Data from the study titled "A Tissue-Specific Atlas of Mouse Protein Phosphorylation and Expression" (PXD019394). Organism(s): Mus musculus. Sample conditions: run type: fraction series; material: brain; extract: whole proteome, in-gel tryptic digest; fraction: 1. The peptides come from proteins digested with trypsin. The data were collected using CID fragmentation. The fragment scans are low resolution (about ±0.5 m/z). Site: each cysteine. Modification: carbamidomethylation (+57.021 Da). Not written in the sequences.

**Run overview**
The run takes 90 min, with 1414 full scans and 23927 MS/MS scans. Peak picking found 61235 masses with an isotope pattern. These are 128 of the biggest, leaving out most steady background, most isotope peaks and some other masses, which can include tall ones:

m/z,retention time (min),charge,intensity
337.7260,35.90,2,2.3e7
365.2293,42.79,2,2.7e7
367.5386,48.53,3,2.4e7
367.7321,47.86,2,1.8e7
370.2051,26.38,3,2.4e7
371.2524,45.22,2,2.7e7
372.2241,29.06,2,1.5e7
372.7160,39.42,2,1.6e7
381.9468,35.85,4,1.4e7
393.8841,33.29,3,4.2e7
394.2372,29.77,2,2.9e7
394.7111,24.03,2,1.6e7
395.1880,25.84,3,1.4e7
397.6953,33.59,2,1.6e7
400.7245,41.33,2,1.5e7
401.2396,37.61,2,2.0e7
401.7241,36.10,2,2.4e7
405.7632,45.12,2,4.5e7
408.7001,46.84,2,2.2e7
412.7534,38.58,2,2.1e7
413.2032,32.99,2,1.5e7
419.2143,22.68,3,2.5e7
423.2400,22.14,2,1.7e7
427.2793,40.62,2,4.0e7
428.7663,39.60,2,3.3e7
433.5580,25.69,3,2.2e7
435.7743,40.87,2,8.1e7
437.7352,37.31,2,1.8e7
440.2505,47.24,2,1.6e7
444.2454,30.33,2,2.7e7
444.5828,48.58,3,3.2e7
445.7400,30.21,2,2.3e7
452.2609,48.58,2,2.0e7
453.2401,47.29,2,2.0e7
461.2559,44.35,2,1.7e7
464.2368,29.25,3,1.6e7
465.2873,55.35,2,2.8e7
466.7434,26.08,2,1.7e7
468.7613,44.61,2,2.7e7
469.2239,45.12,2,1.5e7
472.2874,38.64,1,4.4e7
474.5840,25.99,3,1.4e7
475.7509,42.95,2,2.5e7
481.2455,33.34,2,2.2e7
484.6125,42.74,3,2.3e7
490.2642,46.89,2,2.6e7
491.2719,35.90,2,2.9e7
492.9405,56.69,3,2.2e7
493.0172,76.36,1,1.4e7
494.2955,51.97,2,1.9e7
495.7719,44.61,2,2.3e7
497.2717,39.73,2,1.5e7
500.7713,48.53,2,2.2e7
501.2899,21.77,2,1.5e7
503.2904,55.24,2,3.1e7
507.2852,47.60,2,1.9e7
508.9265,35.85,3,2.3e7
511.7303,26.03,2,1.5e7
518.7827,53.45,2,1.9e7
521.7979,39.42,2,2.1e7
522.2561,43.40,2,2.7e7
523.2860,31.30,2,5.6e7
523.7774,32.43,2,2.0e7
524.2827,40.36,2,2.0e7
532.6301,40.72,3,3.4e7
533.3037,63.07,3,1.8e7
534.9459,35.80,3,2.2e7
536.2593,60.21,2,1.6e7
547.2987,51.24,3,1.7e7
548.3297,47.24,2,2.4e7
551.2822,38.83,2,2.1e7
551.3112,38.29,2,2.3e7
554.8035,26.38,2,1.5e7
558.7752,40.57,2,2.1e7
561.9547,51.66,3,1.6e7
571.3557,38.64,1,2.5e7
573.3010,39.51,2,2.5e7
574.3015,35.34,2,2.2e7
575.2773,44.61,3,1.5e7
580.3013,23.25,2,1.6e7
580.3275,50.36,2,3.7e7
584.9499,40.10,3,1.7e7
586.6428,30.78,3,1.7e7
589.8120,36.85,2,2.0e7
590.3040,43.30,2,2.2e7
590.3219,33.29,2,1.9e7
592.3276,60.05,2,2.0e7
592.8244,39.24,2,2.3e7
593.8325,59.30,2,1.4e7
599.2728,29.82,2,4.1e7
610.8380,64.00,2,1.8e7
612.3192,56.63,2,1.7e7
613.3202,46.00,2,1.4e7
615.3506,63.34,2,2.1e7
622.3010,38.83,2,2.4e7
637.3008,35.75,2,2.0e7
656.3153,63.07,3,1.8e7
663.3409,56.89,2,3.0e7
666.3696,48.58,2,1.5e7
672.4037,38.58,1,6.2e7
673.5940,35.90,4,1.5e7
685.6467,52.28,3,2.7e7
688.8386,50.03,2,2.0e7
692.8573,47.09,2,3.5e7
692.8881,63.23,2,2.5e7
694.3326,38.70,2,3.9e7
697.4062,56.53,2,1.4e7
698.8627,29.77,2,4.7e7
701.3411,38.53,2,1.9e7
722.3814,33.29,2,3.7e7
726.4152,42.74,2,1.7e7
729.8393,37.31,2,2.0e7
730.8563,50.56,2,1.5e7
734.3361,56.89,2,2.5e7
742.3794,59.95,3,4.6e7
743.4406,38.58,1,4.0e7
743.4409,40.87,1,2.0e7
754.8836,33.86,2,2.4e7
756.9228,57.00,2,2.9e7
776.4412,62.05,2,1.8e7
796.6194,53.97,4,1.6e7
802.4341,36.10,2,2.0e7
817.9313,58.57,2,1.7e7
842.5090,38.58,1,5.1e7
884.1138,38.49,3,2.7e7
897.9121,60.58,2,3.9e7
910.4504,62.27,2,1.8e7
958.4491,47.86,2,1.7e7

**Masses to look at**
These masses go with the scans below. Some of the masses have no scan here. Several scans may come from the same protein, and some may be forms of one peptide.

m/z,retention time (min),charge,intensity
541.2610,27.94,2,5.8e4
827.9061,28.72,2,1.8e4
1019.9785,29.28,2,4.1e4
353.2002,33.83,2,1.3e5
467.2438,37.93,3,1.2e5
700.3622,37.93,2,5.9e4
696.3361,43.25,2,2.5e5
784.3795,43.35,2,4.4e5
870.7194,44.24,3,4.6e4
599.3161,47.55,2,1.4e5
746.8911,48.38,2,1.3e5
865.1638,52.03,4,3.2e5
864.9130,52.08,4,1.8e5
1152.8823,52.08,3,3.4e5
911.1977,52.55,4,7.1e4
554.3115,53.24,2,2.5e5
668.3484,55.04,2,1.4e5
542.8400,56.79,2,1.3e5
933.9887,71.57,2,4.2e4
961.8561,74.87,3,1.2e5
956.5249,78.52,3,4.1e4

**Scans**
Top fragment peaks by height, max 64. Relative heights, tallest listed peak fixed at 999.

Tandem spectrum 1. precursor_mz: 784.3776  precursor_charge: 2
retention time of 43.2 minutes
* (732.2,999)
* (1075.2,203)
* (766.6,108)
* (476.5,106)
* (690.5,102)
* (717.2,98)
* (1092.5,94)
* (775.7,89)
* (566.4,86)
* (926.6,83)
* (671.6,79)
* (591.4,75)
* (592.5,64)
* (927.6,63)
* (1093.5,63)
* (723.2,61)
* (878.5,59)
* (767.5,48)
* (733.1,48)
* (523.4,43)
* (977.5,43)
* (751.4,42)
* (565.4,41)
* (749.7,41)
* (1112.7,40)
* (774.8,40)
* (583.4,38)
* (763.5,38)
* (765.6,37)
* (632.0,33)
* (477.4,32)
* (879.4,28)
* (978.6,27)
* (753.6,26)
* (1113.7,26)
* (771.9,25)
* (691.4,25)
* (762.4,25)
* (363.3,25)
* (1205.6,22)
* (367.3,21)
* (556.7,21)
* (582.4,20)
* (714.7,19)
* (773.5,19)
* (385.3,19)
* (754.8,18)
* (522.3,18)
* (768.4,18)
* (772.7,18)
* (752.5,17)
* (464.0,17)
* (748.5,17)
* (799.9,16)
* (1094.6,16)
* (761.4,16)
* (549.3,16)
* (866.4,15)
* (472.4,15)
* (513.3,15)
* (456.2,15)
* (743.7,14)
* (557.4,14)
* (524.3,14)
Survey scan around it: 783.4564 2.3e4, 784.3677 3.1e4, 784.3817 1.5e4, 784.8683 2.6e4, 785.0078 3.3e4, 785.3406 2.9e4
Putative IDs: {"[Gln->pyro-Glu]-QDSAAGEHVVDLSTR": "high"}
Protein: Biorientation of chromosomes in cell division protein 1-like 1 (Bod1l, E9Q6J5)
Annotation:
363.3,y3
367.3,b4-H2O
476.5,y4
477.4,y4 iso1
591.4,y5
690.5,y6
691.4,y6 iso1
751.4,a8
762.4,b8-NH3
775.7,prec-H2O 2+
878.5,b9
879.4,b9 iso1
926.6,y8
977.5,b10
978.6,b10 iso1
1092.5,b11
1093.5,b11 iso1
1112.7,y10
1113.7,y10 iso1
1205.6,b12

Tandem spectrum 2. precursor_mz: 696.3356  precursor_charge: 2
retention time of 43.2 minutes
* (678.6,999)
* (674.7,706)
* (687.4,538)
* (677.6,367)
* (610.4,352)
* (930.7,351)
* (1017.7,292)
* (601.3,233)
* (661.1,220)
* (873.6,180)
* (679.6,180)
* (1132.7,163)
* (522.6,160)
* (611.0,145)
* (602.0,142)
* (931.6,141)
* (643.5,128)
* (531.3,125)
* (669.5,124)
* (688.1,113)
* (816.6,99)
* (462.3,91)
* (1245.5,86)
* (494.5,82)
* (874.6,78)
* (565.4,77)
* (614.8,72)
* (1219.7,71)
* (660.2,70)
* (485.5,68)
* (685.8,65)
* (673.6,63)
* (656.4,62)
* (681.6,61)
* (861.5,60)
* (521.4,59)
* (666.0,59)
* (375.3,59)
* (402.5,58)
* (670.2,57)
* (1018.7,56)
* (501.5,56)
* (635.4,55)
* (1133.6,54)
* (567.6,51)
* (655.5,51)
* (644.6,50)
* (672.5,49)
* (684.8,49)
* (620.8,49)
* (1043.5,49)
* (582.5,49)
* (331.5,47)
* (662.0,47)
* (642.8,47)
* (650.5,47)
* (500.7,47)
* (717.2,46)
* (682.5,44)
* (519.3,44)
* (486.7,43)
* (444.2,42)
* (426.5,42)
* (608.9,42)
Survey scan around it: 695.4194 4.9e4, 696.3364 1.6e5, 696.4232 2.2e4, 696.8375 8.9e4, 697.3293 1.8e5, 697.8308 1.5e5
Putative IDs: {"ATSDSGGDGLEAALK": "very high"}
Protein: Biorientation of chromosomes in cell division protein 1-like 1 (Bod1l, E9Q6J5)
Annotation:
331.5,y3
375.3,b4
402.5,y4
444.2,b5-H2O
462.3,b5
519.3,b6
531.3,y5
610.4,y13 2+
661.1,y14 2+
687.4,prec-H2O 2+
816.6,y8
861.5,b10
873.6,y9
874.6,y9 iso1
930.7,y10
931.6,y10 iso1
1017.7,y11
1018.7,y11 iso1
1043.5,b12-H2O
1132.7,y12 or b13
1219.7,y13
1245.5,b14

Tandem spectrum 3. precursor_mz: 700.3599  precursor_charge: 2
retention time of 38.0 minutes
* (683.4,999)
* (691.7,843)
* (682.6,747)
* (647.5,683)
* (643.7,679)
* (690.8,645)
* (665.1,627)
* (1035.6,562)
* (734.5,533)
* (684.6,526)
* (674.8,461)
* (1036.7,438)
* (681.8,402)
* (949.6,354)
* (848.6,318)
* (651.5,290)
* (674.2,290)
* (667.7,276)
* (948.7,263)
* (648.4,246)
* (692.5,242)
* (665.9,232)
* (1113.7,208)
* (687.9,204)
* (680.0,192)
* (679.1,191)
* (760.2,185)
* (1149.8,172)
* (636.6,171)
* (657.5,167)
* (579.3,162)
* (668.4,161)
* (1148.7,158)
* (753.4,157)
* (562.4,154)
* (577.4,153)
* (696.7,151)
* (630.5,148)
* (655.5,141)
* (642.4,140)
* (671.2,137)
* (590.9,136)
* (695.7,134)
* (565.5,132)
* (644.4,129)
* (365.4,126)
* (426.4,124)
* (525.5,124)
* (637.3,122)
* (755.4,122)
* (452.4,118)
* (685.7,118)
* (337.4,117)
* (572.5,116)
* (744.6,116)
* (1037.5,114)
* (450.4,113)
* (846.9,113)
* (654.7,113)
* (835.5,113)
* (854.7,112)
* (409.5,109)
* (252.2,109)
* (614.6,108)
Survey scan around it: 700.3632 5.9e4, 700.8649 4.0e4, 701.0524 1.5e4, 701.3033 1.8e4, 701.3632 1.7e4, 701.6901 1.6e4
Putative IDs: {"GGHLSTLSTEEIR": "very high"}
Protein: Biorientation of chromosomes in cell division protein 1-like 1 (Bod1l, E9Q6J5)
Annotation:
252.2,b3
337.4,a4
365.4,b4
452.4,b5
630.5,y5-NH3
643.7,y11 2+
647.5,y5
691.7,prec-H2O 2+
734.5,y6
753.4,b8
854.7,b9
948.7,y8
1035.6,y9
1036.7,y9 iso1
1148.7,y10

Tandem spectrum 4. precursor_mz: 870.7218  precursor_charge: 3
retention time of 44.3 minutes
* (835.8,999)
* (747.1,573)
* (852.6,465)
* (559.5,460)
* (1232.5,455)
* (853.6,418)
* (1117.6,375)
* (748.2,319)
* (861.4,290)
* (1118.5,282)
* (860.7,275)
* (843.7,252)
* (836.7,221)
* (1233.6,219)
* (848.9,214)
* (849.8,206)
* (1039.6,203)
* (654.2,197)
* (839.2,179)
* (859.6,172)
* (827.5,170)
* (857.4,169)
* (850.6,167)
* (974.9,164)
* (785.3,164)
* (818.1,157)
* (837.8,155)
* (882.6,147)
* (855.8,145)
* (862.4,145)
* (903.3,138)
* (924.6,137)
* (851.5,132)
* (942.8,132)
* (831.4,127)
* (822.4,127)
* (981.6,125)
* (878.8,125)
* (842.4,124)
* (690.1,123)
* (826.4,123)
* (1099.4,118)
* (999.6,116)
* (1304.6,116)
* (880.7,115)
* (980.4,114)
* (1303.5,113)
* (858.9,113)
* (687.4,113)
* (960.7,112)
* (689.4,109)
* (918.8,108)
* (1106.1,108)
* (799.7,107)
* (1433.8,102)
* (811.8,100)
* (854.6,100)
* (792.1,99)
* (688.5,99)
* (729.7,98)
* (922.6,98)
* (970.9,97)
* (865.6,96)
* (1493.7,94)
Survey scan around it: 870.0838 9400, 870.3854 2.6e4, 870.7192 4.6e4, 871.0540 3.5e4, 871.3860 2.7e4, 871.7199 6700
Putative IDs: {"KGSTEALSGCSVEADPEEVEEEEK picked at isotope +1": "high"}
Protein: Biorientation of chromosomes in cell division protein 1-like 1 (Bod1l, E9Q6J5)
Annotation:
559.5,y9 2+
654.2,b13 2+
687.4,b7
689.4,b14 2+
747.1,b15 2+
831.4,b9
924.6,b18 2+
1117.6,y9
1232.5,y10
1233.6,y10 iso1
1303.5,y11
1304.6,y11 iso1

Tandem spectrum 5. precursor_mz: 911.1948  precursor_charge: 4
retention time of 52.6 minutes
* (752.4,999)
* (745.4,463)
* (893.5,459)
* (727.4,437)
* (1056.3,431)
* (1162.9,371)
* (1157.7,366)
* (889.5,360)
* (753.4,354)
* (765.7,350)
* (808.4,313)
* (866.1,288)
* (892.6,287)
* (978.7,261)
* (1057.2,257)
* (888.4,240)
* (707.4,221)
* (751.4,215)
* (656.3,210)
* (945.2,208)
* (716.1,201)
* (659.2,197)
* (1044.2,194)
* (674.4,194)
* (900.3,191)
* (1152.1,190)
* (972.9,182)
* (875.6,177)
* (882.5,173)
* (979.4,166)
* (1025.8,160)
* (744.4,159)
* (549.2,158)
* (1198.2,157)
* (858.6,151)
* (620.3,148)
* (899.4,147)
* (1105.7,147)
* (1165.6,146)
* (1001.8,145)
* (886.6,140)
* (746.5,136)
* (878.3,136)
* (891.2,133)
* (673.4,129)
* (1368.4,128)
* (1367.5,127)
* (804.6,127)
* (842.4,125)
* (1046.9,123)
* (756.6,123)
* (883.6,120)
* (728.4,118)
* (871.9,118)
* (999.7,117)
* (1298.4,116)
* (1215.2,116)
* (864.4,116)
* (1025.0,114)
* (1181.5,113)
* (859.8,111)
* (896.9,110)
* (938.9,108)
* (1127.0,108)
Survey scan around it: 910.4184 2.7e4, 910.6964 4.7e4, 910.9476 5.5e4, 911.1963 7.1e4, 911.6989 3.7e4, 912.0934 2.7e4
Putative IDs: {"VAGPLAAHTVQAEANVNSITTEEKDDAVTSAGSEEK picked at isotope +2": "low", "VAGPLAAHTVQAEAN[Deamidated]VNSITTEEKDDAVTSAGSEEK picked at isotope +1": "very low", "VAGPLAAHTVQAEANVN[Deamidated]SITTEEKDDAVTSAGSEEK picked at isotope +1": "very low", "VAGPLAAHTVQ[Deamidated]AEANVNSITTEEKDDAVTSAGSEEK picked at isotope +1": "very low"}
Either deamidation, or the instrument picked a heavier isotope.
Protein: Biorientation of chromosomes in cell division protein 1-like 1 (Bod1l, E9Q6J5)
Annotation (best match):
549.2,y5
620.3,y6
659.2,b14 2+
707.4,y7
716.1,b15 2+
765.7,b16 2+
808.4,y8
866.1,b18 2+ or y25 3+
1056.3,y20 2+
1105.7,y21 2+
1162.9,y22 2+
1198.2,y23 2+
1298.4,y25 2+
1367.5,b27 2+

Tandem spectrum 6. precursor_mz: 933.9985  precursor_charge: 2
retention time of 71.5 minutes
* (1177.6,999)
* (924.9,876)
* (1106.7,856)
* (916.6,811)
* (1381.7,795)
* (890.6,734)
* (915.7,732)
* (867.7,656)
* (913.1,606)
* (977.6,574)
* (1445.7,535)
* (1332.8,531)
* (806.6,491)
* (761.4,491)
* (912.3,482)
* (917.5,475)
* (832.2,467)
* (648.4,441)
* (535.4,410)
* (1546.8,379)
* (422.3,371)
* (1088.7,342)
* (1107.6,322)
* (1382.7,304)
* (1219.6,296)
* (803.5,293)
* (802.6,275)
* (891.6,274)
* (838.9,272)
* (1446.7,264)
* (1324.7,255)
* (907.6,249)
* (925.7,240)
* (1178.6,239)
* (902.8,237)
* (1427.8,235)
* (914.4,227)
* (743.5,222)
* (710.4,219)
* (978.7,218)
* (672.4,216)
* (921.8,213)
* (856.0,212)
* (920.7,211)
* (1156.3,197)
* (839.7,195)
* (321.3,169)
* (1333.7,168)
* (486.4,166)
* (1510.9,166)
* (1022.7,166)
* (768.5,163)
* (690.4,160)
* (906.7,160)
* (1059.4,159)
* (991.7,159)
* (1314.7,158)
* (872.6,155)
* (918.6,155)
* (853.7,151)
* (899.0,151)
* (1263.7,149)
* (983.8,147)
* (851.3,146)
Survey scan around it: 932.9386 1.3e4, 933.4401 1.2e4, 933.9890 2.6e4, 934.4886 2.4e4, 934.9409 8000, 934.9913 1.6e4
Putative IDs: {"GVVTEGFAESEILLTSSK": "high"}
Protein: Biorientation of chromosomes in cell division protein 1-like 1 (Bod1l, E9Q6J5)
Annotation:
321.3,y3
422.3,y4
486.4,b5
535.4,y5
648.4,y6
672.4,b7-H2O
690.4,b7
743.5,y7-H2O or b8-H2O
761.4,b8 or y7
806.6,y15 2+
856.0,y16 2+
872.6,y8-H2O or b9-H2O
890.6,y8
891.6,y8 iso1
924.9,prec-H2O 2+
977.6,y9
978.7,y9 iso1
1106.7,y10
1107.6,y10 iso1
1177.6,y11
1178.6,y11 iso1
1219.6,b12
1314.7,b13-H2O
1324.7,y12
1332.8,b13
1333.7,b13 iso1
1381.7,y13
1382.7,y13 iso1
1427.8,b14-H2O
1445.7,b14
1446.7,b14 iso1
1510.9,y14
1546.8,b15

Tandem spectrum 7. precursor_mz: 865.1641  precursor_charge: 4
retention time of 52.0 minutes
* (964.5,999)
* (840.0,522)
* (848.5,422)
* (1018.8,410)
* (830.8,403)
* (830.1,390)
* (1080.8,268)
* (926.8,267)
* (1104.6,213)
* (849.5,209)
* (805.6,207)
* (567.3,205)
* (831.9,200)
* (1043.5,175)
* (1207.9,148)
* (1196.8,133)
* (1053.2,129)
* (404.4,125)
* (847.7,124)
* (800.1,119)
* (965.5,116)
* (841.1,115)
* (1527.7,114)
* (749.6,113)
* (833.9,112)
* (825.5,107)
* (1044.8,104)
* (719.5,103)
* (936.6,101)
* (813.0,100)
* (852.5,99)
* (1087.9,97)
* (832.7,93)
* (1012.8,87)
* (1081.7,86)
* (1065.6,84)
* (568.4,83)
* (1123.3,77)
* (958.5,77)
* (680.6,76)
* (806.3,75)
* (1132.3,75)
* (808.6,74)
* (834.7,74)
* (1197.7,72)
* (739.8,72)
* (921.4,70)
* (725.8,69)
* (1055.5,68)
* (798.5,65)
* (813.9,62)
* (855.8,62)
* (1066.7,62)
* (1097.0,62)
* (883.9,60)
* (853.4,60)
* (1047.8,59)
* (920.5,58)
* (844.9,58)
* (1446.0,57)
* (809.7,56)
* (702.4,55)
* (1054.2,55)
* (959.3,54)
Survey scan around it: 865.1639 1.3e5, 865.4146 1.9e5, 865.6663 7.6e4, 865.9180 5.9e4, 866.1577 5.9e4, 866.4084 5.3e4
Putative IDs: {"VPNSSLSQTEPQVSNSHNPTSAEEQQLYWAK picked at isotope +1": "low", "VPNSSLSQTEPQVSN[Deamidated]SHNPTSAEEQQLYWAK": "very low", "VPNSSLSQTEPQVSNSHN[Deamidated]PTSAEEQQLYWAK": "very low", "VPNSSLSQTEPQ[Deamidated]VSNSHNPTSAEEQQLYWAK": "very low"}
Either deamidation, or the instrument picked a heavier isotope.
Protein: Dual E2 ubiquitin-conjugating enzyme/E3 ubiquitin-protein ligase BIRC6 (Birc6, O88738)
Annotation (best match):
404.4,y3
567.3,y4
568.4,y4 iso1
680.6,y5
805.6,y21 3+
808.6,y6
848.5,y22 3+
936.6,y7
1043.5,b10
1053.2,b20 2+
1065.6,y8
1066.7,y8 iso1
1132.3,b22 2+
1196.8,b23 2+
1207.9,y21 2+
1446.0,b27 2+

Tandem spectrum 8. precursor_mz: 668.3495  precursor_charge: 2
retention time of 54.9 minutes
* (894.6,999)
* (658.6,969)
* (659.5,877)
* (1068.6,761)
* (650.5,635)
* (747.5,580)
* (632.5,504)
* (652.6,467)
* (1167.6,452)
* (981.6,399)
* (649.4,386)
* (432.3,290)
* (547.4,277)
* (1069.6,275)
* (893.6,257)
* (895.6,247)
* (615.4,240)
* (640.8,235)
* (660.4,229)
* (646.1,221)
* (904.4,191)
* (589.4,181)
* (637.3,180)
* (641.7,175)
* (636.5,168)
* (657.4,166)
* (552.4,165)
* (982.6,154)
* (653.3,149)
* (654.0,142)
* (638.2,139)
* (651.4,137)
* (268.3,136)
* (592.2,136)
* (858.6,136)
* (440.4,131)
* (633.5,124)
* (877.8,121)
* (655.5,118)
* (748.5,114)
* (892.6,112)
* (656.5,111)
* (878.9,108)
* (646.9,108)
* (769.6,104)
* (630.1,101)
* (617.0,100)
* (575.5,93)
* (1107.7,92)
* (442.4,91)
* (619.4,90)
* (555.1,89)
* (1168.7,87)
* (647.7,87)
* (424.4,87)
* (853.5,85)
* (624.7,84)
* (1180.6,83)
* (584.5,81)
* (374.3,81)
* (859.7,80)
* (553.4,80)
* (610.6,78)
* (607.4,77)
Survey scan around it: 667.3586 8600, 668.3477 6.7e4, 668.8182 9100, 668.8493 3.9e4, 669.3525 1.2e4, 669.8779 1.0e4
Putative IDs: {"PAVSSFSLDSVAR": "very high"}
Protein: ATP-binding cassette sub-family A member 2 (Abca2, P41234)
Annotation:
268.3,b3
374.3,y7 2+
432.3,y4
442.4,b5
547.4,y5
584.5,y11 2+
589.4,b6
660.4,y6
747.5,y7
748.5,y7 iso1
894.6,y8
895.6,y8 iso1
904.4,b9
981.6,y9
982.6,y9 iso1
1068.6,y10
1069.6,y10 iso1
1167.6,y11
1168.7,y11 iso1

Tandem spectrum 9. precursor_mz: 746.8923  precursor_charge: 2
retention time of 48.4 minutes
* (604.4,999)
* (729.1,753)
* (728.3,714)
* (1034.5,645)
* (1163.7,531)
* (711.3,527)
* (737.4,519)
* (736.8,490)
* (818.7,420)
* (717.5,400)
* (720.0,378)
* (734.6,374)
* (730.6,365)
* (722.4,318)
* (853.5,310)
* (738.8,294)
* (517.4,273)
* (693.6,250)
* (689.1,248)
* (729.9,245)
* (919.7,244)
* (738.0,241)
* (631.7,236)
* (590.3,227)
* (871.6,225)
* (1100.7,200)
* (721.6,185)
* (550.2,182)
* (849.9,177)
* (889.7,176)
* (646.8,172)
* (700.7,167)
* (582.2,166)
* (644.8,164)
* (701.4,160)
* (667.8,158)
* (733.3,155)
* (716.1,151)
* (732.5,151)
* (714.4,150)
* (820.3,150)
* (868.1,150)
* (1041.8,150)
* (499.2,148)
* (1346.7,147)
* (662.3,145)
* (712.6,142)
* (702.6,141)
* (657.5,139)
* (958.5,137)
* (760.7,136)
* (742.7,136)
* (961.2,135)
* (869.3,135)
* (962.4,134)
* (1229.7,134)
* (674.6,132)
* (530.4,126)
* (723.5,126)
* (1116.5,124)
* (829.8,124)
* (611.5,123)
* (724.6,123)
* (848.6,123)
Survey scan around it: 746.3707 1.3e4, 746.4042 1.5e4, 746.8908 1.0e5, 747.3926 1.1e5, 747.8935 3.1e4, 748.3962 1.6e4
Putative IDs: {"ETVEDTTISTGLVK": "very high"}
Protein: Biorientation of chromosomes in cell division protein 1-like 1 (Bod1l, E9Q6J5)
Annotation:
517.4,y5
604.4,y6
717.5,y7
737.4,prec-H2O 2+
818.7,y8
919.7,y9
958.5,b9-H2O
1034.5,y10
1116.5,b11-H2O
1163.7,y11
1229.7,b12-H2O
1346.7,b13

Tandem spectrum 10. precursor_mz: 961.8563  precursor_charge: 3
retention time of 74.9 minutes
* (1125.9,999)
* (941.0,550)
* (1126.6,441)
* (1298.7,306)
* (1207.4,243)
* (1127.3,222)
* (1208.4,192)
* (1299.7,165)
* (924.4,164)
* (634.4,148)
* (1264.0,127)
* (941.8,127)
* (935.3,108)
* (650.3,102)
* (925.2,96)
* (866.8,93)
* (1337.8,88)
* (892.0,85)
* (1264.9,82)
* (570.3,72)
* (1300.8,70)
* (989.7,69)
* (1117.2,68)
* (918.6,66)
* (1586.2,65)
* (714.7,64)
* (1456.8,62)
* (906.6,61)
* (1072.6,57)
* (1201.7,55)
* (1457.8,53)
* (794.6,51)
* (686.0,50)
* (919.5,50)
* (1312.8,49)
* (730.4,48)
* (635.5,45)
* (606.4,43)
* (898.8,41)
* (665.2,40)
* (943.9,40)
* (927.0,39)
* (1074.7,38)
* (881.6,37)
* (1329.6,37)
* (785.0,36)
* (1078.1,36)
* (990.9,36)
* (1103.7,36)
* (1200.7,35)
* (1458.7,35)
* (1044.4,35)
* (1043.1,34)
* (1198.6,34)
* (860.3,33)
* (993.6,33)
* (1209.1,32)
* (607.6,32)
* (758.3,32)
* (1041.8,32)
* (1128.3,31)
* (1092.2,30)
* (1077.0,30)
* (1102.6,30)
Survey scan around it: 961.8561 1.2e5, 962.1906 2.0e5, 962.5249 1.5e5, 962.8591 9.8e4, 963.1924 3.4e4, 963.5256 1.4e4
Putative IDs: {"LPM[Oxidation]LYPEVIQQVSAPVIASTTQEKPK": "very high"}
Protein: Dual E2 ubiquitin-conjugating enzyme/E3 ubiquitin-protein ligase BIRC6 (Birc6, O88738)
Annotation:
634.4,b5
635.5,b5 iso1
650.3,y12 2+
730.4,y6
892.0,b16 2+ or y24 3+
906.6,y17 2+
918.6,y8
919.5,y8 iso1
924.4,y25 3+
989.7,y9
1072.6,b9
1102.6,y10
1125.9,y21 2+
1200.7,b10
1201.7,y11
1207.4,y22 2+
1264.0,y23 2+
1298.7,y12
1299.7,y12 iso1
1456.8,y14
1457.8,y14 iso1

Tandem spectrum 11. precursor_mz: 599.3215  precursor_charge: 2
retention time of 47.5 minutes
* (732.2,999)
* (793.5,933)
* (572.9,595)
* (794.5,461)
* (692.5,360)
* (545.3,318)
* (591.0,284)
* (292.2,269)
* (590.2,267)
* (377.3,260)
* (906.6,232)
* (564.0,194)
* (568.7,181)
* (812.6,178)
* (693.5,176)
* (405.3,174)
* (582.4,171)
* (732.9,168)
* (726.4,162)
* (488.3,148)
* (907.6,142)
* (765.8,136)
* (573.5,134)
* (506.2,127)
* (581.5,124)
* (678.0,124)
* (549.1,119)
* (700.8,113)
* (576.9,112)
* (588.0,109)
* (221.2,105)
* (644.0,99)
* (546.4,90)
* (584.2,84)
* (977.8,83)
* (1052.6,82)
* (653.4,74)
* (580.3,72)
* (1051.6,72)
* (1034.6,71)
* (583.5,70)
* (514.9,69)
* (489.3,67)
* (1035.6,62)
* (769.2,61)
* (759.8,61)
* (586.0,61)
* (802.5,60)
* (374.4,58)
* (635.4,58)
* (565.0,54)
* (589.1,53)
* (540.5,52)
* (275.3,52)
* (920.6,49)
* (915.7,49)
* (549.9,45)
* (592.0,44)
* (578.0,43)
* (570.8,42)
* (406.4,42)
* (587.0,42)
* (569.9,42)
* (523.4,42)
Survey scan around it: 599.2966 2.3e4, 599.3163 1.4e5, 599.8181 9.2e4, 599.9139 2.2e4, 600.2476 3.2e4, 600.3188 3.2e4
Putative IDs: {"YGAITFGNVQK": "high"}
Protein: ATP-binding cassette sub-family A member 2 (Abca2, P41234)
Annotation:
221.2,b2
275.3,y2
292.2,b3
374.4,y3
377.3,a4
405.3,b4
406.4,b4 iso1
488.3,y4 or b5-H2O
506.2,b5
545.3,y5
546.4,y5 iso1
590.2,prec-H2O 2+
635.4,b6-H2O
653.4,b6
692.5,y6
693.5,y6 iso1
793.5,y7
794.5,y7 iso1
906.6,y8
907.6,y8 iso1
1051.6,b10

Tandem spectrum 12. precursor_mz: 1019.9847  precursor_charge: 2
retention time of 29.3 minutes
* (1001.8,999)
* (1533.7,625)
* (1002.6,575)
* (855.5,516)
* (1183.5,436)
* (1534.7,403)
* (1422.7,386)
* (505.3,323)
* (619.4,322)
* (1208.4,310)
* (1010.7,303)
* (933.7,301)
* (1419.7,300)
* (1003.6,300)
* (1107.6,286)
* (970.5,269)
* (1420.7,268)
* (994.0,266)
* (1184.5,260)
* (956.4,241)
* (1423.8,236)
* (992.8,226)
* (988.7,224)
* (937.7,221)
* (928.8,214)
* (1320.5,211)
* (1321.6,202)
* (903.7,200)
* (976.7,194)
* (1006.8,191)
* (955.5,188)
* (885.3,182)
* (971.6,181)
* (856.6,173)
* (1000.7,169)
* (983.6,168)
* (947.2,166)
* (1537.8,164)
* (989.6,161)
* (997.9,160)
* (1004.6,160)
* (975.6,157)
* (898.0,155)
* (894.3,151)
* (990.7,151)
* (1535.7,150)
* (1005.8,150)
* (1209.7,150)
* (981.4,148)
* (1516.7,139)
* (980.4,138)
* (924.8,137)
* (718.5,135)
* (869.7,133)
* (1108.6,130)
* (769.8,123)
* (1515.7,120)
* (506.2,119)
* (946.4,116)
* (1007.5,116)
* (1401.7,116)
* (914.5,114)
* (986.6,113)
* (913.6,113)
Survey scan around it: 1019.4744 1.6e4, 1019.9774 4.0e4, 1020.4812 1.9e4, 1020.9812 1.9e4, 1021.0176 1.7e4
Putative IDs: {"ATAGAEDTLTHDHVNPSSSK picked at isotope +1": "very high"}
Protein: Dual E2 ubiquitin-conjugating enzyme/E3 ubiquitin-protein ligase BIRC6 (Birc6, O88738)
Annotation:
505.3,y5
506.2,y5 iso1
619.4,y6
718.5,y7
855.5,y8
856.6,y8 iso1
869.7,y16 2+
898.0,y17 2+
933.7,y18 2+
970.5,y9
971.6,y9 iso1
1010.7,prec-H2O 2+
1107.6,y10
1108.6,y10 iso1
1183.5,b12
1184.5,b12 iso1
1208.4,y11
1320.5,b13
1401.7,b14-H2O
1419.7,b14
1420.7,b14 iso1
1422.7,y13
1423.8,y13 iso1
1515.7,b15-H2O
1516.7,b15-NH3
1533.7,b15
1534.7,b15 iso1
1537.8,y14

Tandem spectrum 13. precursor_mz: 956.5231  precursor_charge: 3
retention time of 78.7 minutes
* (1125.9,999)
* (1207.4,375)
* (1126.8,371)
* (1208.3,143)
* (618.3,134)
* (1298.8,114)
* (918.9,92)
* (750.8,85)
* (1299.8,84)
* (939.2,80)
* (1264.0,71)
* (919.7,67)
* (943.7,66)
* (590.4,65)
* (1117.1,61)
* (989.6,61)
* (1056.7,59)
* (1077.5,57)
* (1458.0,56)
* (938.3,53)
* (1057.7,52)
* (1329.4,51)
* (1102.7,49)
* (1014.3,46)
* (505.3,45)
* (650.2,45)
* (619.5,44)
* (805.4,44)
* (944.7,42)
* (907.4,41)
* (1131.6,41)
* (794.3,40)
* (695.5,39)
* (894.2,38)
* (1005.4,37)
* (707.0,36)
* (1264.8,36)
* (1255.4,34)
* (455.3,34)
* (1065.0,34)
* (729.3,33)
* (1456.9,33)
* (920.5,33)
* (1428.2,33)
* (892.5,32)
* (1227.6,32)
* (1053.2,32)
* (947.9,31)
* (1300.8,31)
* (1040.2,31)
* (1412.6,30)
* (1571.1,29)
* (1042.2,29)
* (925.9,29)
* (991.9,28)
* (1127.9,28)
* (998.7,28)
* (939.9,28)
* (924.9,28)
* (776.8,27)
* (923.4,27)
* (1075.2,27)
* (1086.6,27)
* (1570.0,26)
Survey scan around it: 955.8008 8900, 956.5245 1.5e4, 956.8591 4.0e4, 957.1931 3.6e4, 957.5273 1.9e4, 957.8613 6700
Relative to scan 10, this peptide measures about 16.00 Da lighter. The peaks in common include that scan's y9, y10, y12, y14, y21 2+, y22 2+ and y23 2+. Shifted by that mass, divided by the ion's charge: that scan's b5 to 618.3, b9 to 1056.7, y25 3+ to 918.9.
Putative IDs: {"LPMLYPEVIQQVSAPVIASTTQEKPK": "high"}
Protein: Dual E2 ubiquitin-conjugating enzyme/E3 ubiquitin-protein ligase BIRC6 (Birc6, O88738)
Annotation:
455.3,b4
590.4,a5
618.3,b5
619.5,b5 iso1
750.8,y21 3+
918.9,y25 3+
943.7,b8
944.7,b8 iso1
989.6,y9
1056.7,b9
1102.7,y10
1125.9,y21 2+
1207.4,y22 2+
1264.0,y23 2+
1298.8,y12
1299.8,y12 iso1
1329.4,y24 2+
1456.9,y14
1570.0,b14
1571.1,b14 iso1

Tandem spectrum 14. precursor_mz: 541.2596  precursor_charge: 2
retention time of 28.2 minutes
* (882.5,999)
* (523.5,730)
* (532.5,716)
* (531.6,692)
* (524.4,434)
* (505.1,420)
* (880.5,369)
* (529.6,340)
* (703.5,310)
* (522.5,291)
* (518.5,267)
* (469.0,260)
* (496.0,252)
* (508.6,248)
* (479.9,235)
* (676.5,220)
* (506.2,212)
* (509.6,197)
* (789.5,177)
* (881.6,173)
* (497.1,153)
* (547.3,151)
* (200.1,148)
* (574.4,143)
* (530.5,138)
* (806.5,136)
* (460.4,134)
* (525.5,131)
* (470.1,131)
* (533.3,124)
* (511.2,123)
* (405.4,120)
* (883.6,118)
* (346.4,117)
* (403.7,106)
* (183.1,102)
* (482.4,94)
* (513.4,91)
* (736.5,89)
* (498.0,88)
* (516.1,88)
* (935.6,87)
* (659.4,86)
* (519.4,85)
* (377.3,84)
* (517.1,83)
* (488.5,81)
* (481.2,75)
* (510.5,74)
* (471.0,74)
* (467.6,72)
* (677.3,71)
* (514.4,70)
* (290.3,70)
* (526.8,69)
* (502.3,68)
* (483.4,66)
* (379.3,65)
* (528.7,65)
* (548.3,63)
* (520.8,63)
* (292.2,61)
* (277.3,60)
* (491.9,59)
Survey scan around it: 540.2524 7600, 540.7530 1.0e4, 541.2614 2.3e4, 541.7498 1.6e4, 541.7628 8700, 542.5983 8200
Putative IDs: {"SGM[Oxidation]LESGIDR picked at isotope +1": "high"}
Protein: Biorientation of chromosomes in cell division protein 1-like 1 (Bod1l, E9Q6J5)
Annotation:
290.3,y2
292.2,b3
377.3,a4
405.4,b4
460.4,y4
469.0,y8 2+
531.6,prec-H2O 2+
547.3,y5
548.3,y5 iso1
659.4,y6-NH3
676.5,y6
677.3,y6 iso1
789.5,y7

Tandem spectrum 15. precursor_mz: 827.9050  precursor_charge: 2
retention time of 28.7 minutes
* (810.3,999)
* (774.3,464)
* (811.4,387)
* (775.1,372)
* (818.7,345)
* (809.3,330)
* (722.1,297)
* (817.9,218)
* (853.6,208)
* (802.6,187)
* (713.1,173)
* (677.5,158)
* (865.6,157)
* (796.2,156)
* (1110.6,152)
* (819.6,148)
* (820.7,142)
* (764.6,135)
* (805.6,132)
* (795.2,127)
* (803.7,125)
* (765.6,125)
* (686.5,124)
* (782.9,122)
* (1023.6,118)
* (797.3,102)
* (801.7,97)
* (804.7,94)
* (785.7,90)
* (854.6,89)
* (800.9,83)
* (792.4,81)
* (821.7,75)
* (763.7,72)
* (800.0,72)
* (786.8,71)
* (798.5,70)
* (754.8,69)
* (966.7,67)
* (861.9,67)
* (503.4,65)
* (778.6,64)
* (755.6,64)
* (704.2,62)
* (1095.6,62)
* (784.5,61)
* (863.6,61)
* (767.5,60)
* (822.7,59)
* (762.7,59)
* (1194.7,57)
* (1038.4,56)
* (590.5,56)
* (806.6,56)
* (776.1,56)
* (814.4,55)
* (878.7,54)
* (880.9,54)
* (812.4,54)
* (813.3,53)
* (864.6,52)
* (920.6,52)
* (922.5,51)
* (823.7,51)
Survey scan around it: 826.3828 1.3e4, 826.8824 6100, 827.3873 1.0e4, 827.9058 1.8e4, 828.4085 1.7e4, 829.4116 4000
Putative IDs: {"LVANM[Oxidation]SGTTSSSSLQR": "very high"}
Protein: Biorientation of chromosomes in cell division protein 1-like 1 (Bod1l, E9Q6J5)
Annotation:
503.4,y4
590.5,y5
677.5,y6
686.5,y13 2+
722.1,y14 2+
764.6,y7
818.7,prec-H2O 2+
865.6,y8
966.7,y9
1023.6,y10
1110.6,y11

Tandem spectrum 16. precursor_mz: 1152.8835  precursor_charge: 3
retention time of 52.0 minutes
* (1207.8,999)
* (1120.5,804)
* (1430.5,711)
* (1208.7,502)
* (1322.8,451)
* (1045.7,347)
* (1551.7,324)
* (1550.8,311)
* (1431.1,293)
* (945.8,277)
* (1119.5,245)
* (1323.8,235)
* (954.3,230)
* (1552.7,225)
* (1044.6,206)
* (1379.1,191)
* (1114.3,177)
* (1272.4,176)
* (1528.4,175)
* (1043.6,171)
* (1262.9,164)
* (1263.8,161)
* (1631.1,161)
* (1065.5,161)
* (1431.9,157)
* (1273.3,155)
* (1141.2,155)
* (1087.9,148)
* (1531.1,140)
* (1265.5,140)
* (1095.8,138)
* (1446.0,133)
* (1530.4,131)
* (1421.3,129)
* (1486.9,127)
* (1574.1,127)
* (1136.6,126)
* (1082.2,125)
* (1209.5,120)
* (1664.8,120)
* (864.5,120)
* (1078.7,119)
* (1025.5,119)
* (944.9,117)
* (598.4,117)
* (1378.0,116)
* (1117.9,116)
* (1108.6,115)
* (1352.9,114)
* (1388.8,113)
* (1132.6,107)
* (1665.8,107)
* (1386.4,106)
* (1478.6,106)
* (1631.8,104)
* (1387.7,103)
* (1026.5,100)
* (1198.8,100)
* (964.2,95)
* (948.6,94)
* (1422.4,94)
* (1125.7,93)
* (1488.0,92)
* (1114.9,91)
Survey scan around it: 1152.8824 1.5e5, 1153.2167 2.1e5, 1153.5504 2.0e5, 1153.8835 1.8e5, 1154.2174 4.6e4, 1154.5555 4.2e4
Putative IDs: {"VPNSSLSQTEPQVSNSHNPTSAEEQQLYWAK": "very high"}
Protein: Dual E2 ubiquitin-conjugating enzyme/E3 ubiquitin-protein ligase BIRC6 (Birc6, O88738)
Annotation:
598.4,b6
944.9,y16 2+ or b18-H2O 2+
954.3,b18 2+
1025.5,b10-H2O
1043.6,b10
1045.7,y18 2+
1065.5,y8
1207.8,y21 2+
1265.5,y10
1272.4,y22 2+
1322.8,y23 2+
1430.5,y25 2+
1446.0,b27 2+
1486.9,y26 2+
1530.4,y27 2+
1550.8,y13
1574.1,y28 2+
1631.1,y29 2+
1664.8,y14
1665.8,y14 iso1

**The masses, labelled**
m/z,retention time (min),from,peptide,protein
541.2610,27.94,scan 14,SGM[Oxidation]LESGIDR picked at isotope +1,Bod1l
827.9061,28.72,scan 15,LVANM[Oxidation]SGTTSSSSLQR,Bod1l
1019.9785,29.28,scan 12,ATAGAEDTLTHDHVNPSSSK picked at isotope +1,Birc6
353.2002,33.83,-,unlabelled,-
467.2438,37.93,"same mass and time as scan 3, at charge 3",GGHLSTLSTEEIR,Bod1l
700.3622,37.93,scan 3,GGHLSTLSTEEIR,Bod1l
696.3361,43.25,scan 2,ATSDSGGDGLEAALK,Bod1l
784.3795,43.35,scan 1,[Gln->pyro-Glu]-QDSAAGEHVVDLSTR,Bod1l
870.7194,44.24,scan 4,KGSTEALSGCSVEADPEEVEEEEK picked at isotope +1,Bod1l
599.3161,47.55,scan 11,YGAITFGNVQK,Abca2
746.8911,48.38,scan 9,ETVEDTTISTGLVK,Bod1l
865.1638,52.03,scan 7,VPNSSLSQTEPQVSNSHNPTSAEEQQLYWAK picked at isotope +1 (uncertain),Birc6
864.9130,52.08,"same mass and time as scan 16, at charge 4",VPNSSLSQTEPQVSNSHNPTSAEEQQLYWAK,Birc6
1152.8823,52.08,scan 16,VPNSSLSQTEPQVSNSHNPTSAEEQQLYWAK,Birc6
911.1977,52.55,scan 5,VAGPLAAHTVQAEANVNSITTEEKDDAVTSAGSEEK picked at isotope +2 (uncertain),Bod1l
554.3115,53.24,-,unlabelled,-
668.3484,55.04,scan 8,PAVSSFSLDSVAR,Abca2
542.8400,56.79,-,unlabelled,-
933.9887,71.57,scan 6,GVVTEGFAESEILLTSSK,Bod1l
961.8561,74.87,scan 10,LPM[Oxidation]LYPEVIQQVSAPVIASTTQEKPK,Birc6
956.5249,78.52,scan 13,LPMLYPEVIQQVSAPVIASTTQEKPK,Birc6

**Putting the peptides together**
- Scans 1, 2, 3, 4, 5, 6, 9, 14 and 15: 9 peptides of Biorientation of chromosomes in cell division protein 1-like 1 (Bod1l, E9Q6J5). These scans cover residues 122-131, 260-274, 1082-1097, 1421-1435, 1573-1590, 1606-1641, 1968-1981, 2057-2069 and 2679-2702 of its 3032 residues.
- Scans 7, 10, 12, 13 and 16: 3 peptides of Dual E2 ubiquitin-conjugating enzyme/E3 ubiquitin-protein ligase BIRC6 (Birc6, O88738). These scans cover residues 4111-4136, 4285-4315 and 4855-4874 of its 4882 residues.
- Scans 8 and 11: 2 peptides of ATP-binding cassette sub-family A member 2 (Abca2, P41234). These scans cover residues 144-156 and 1695-1705 of its 2434 residues.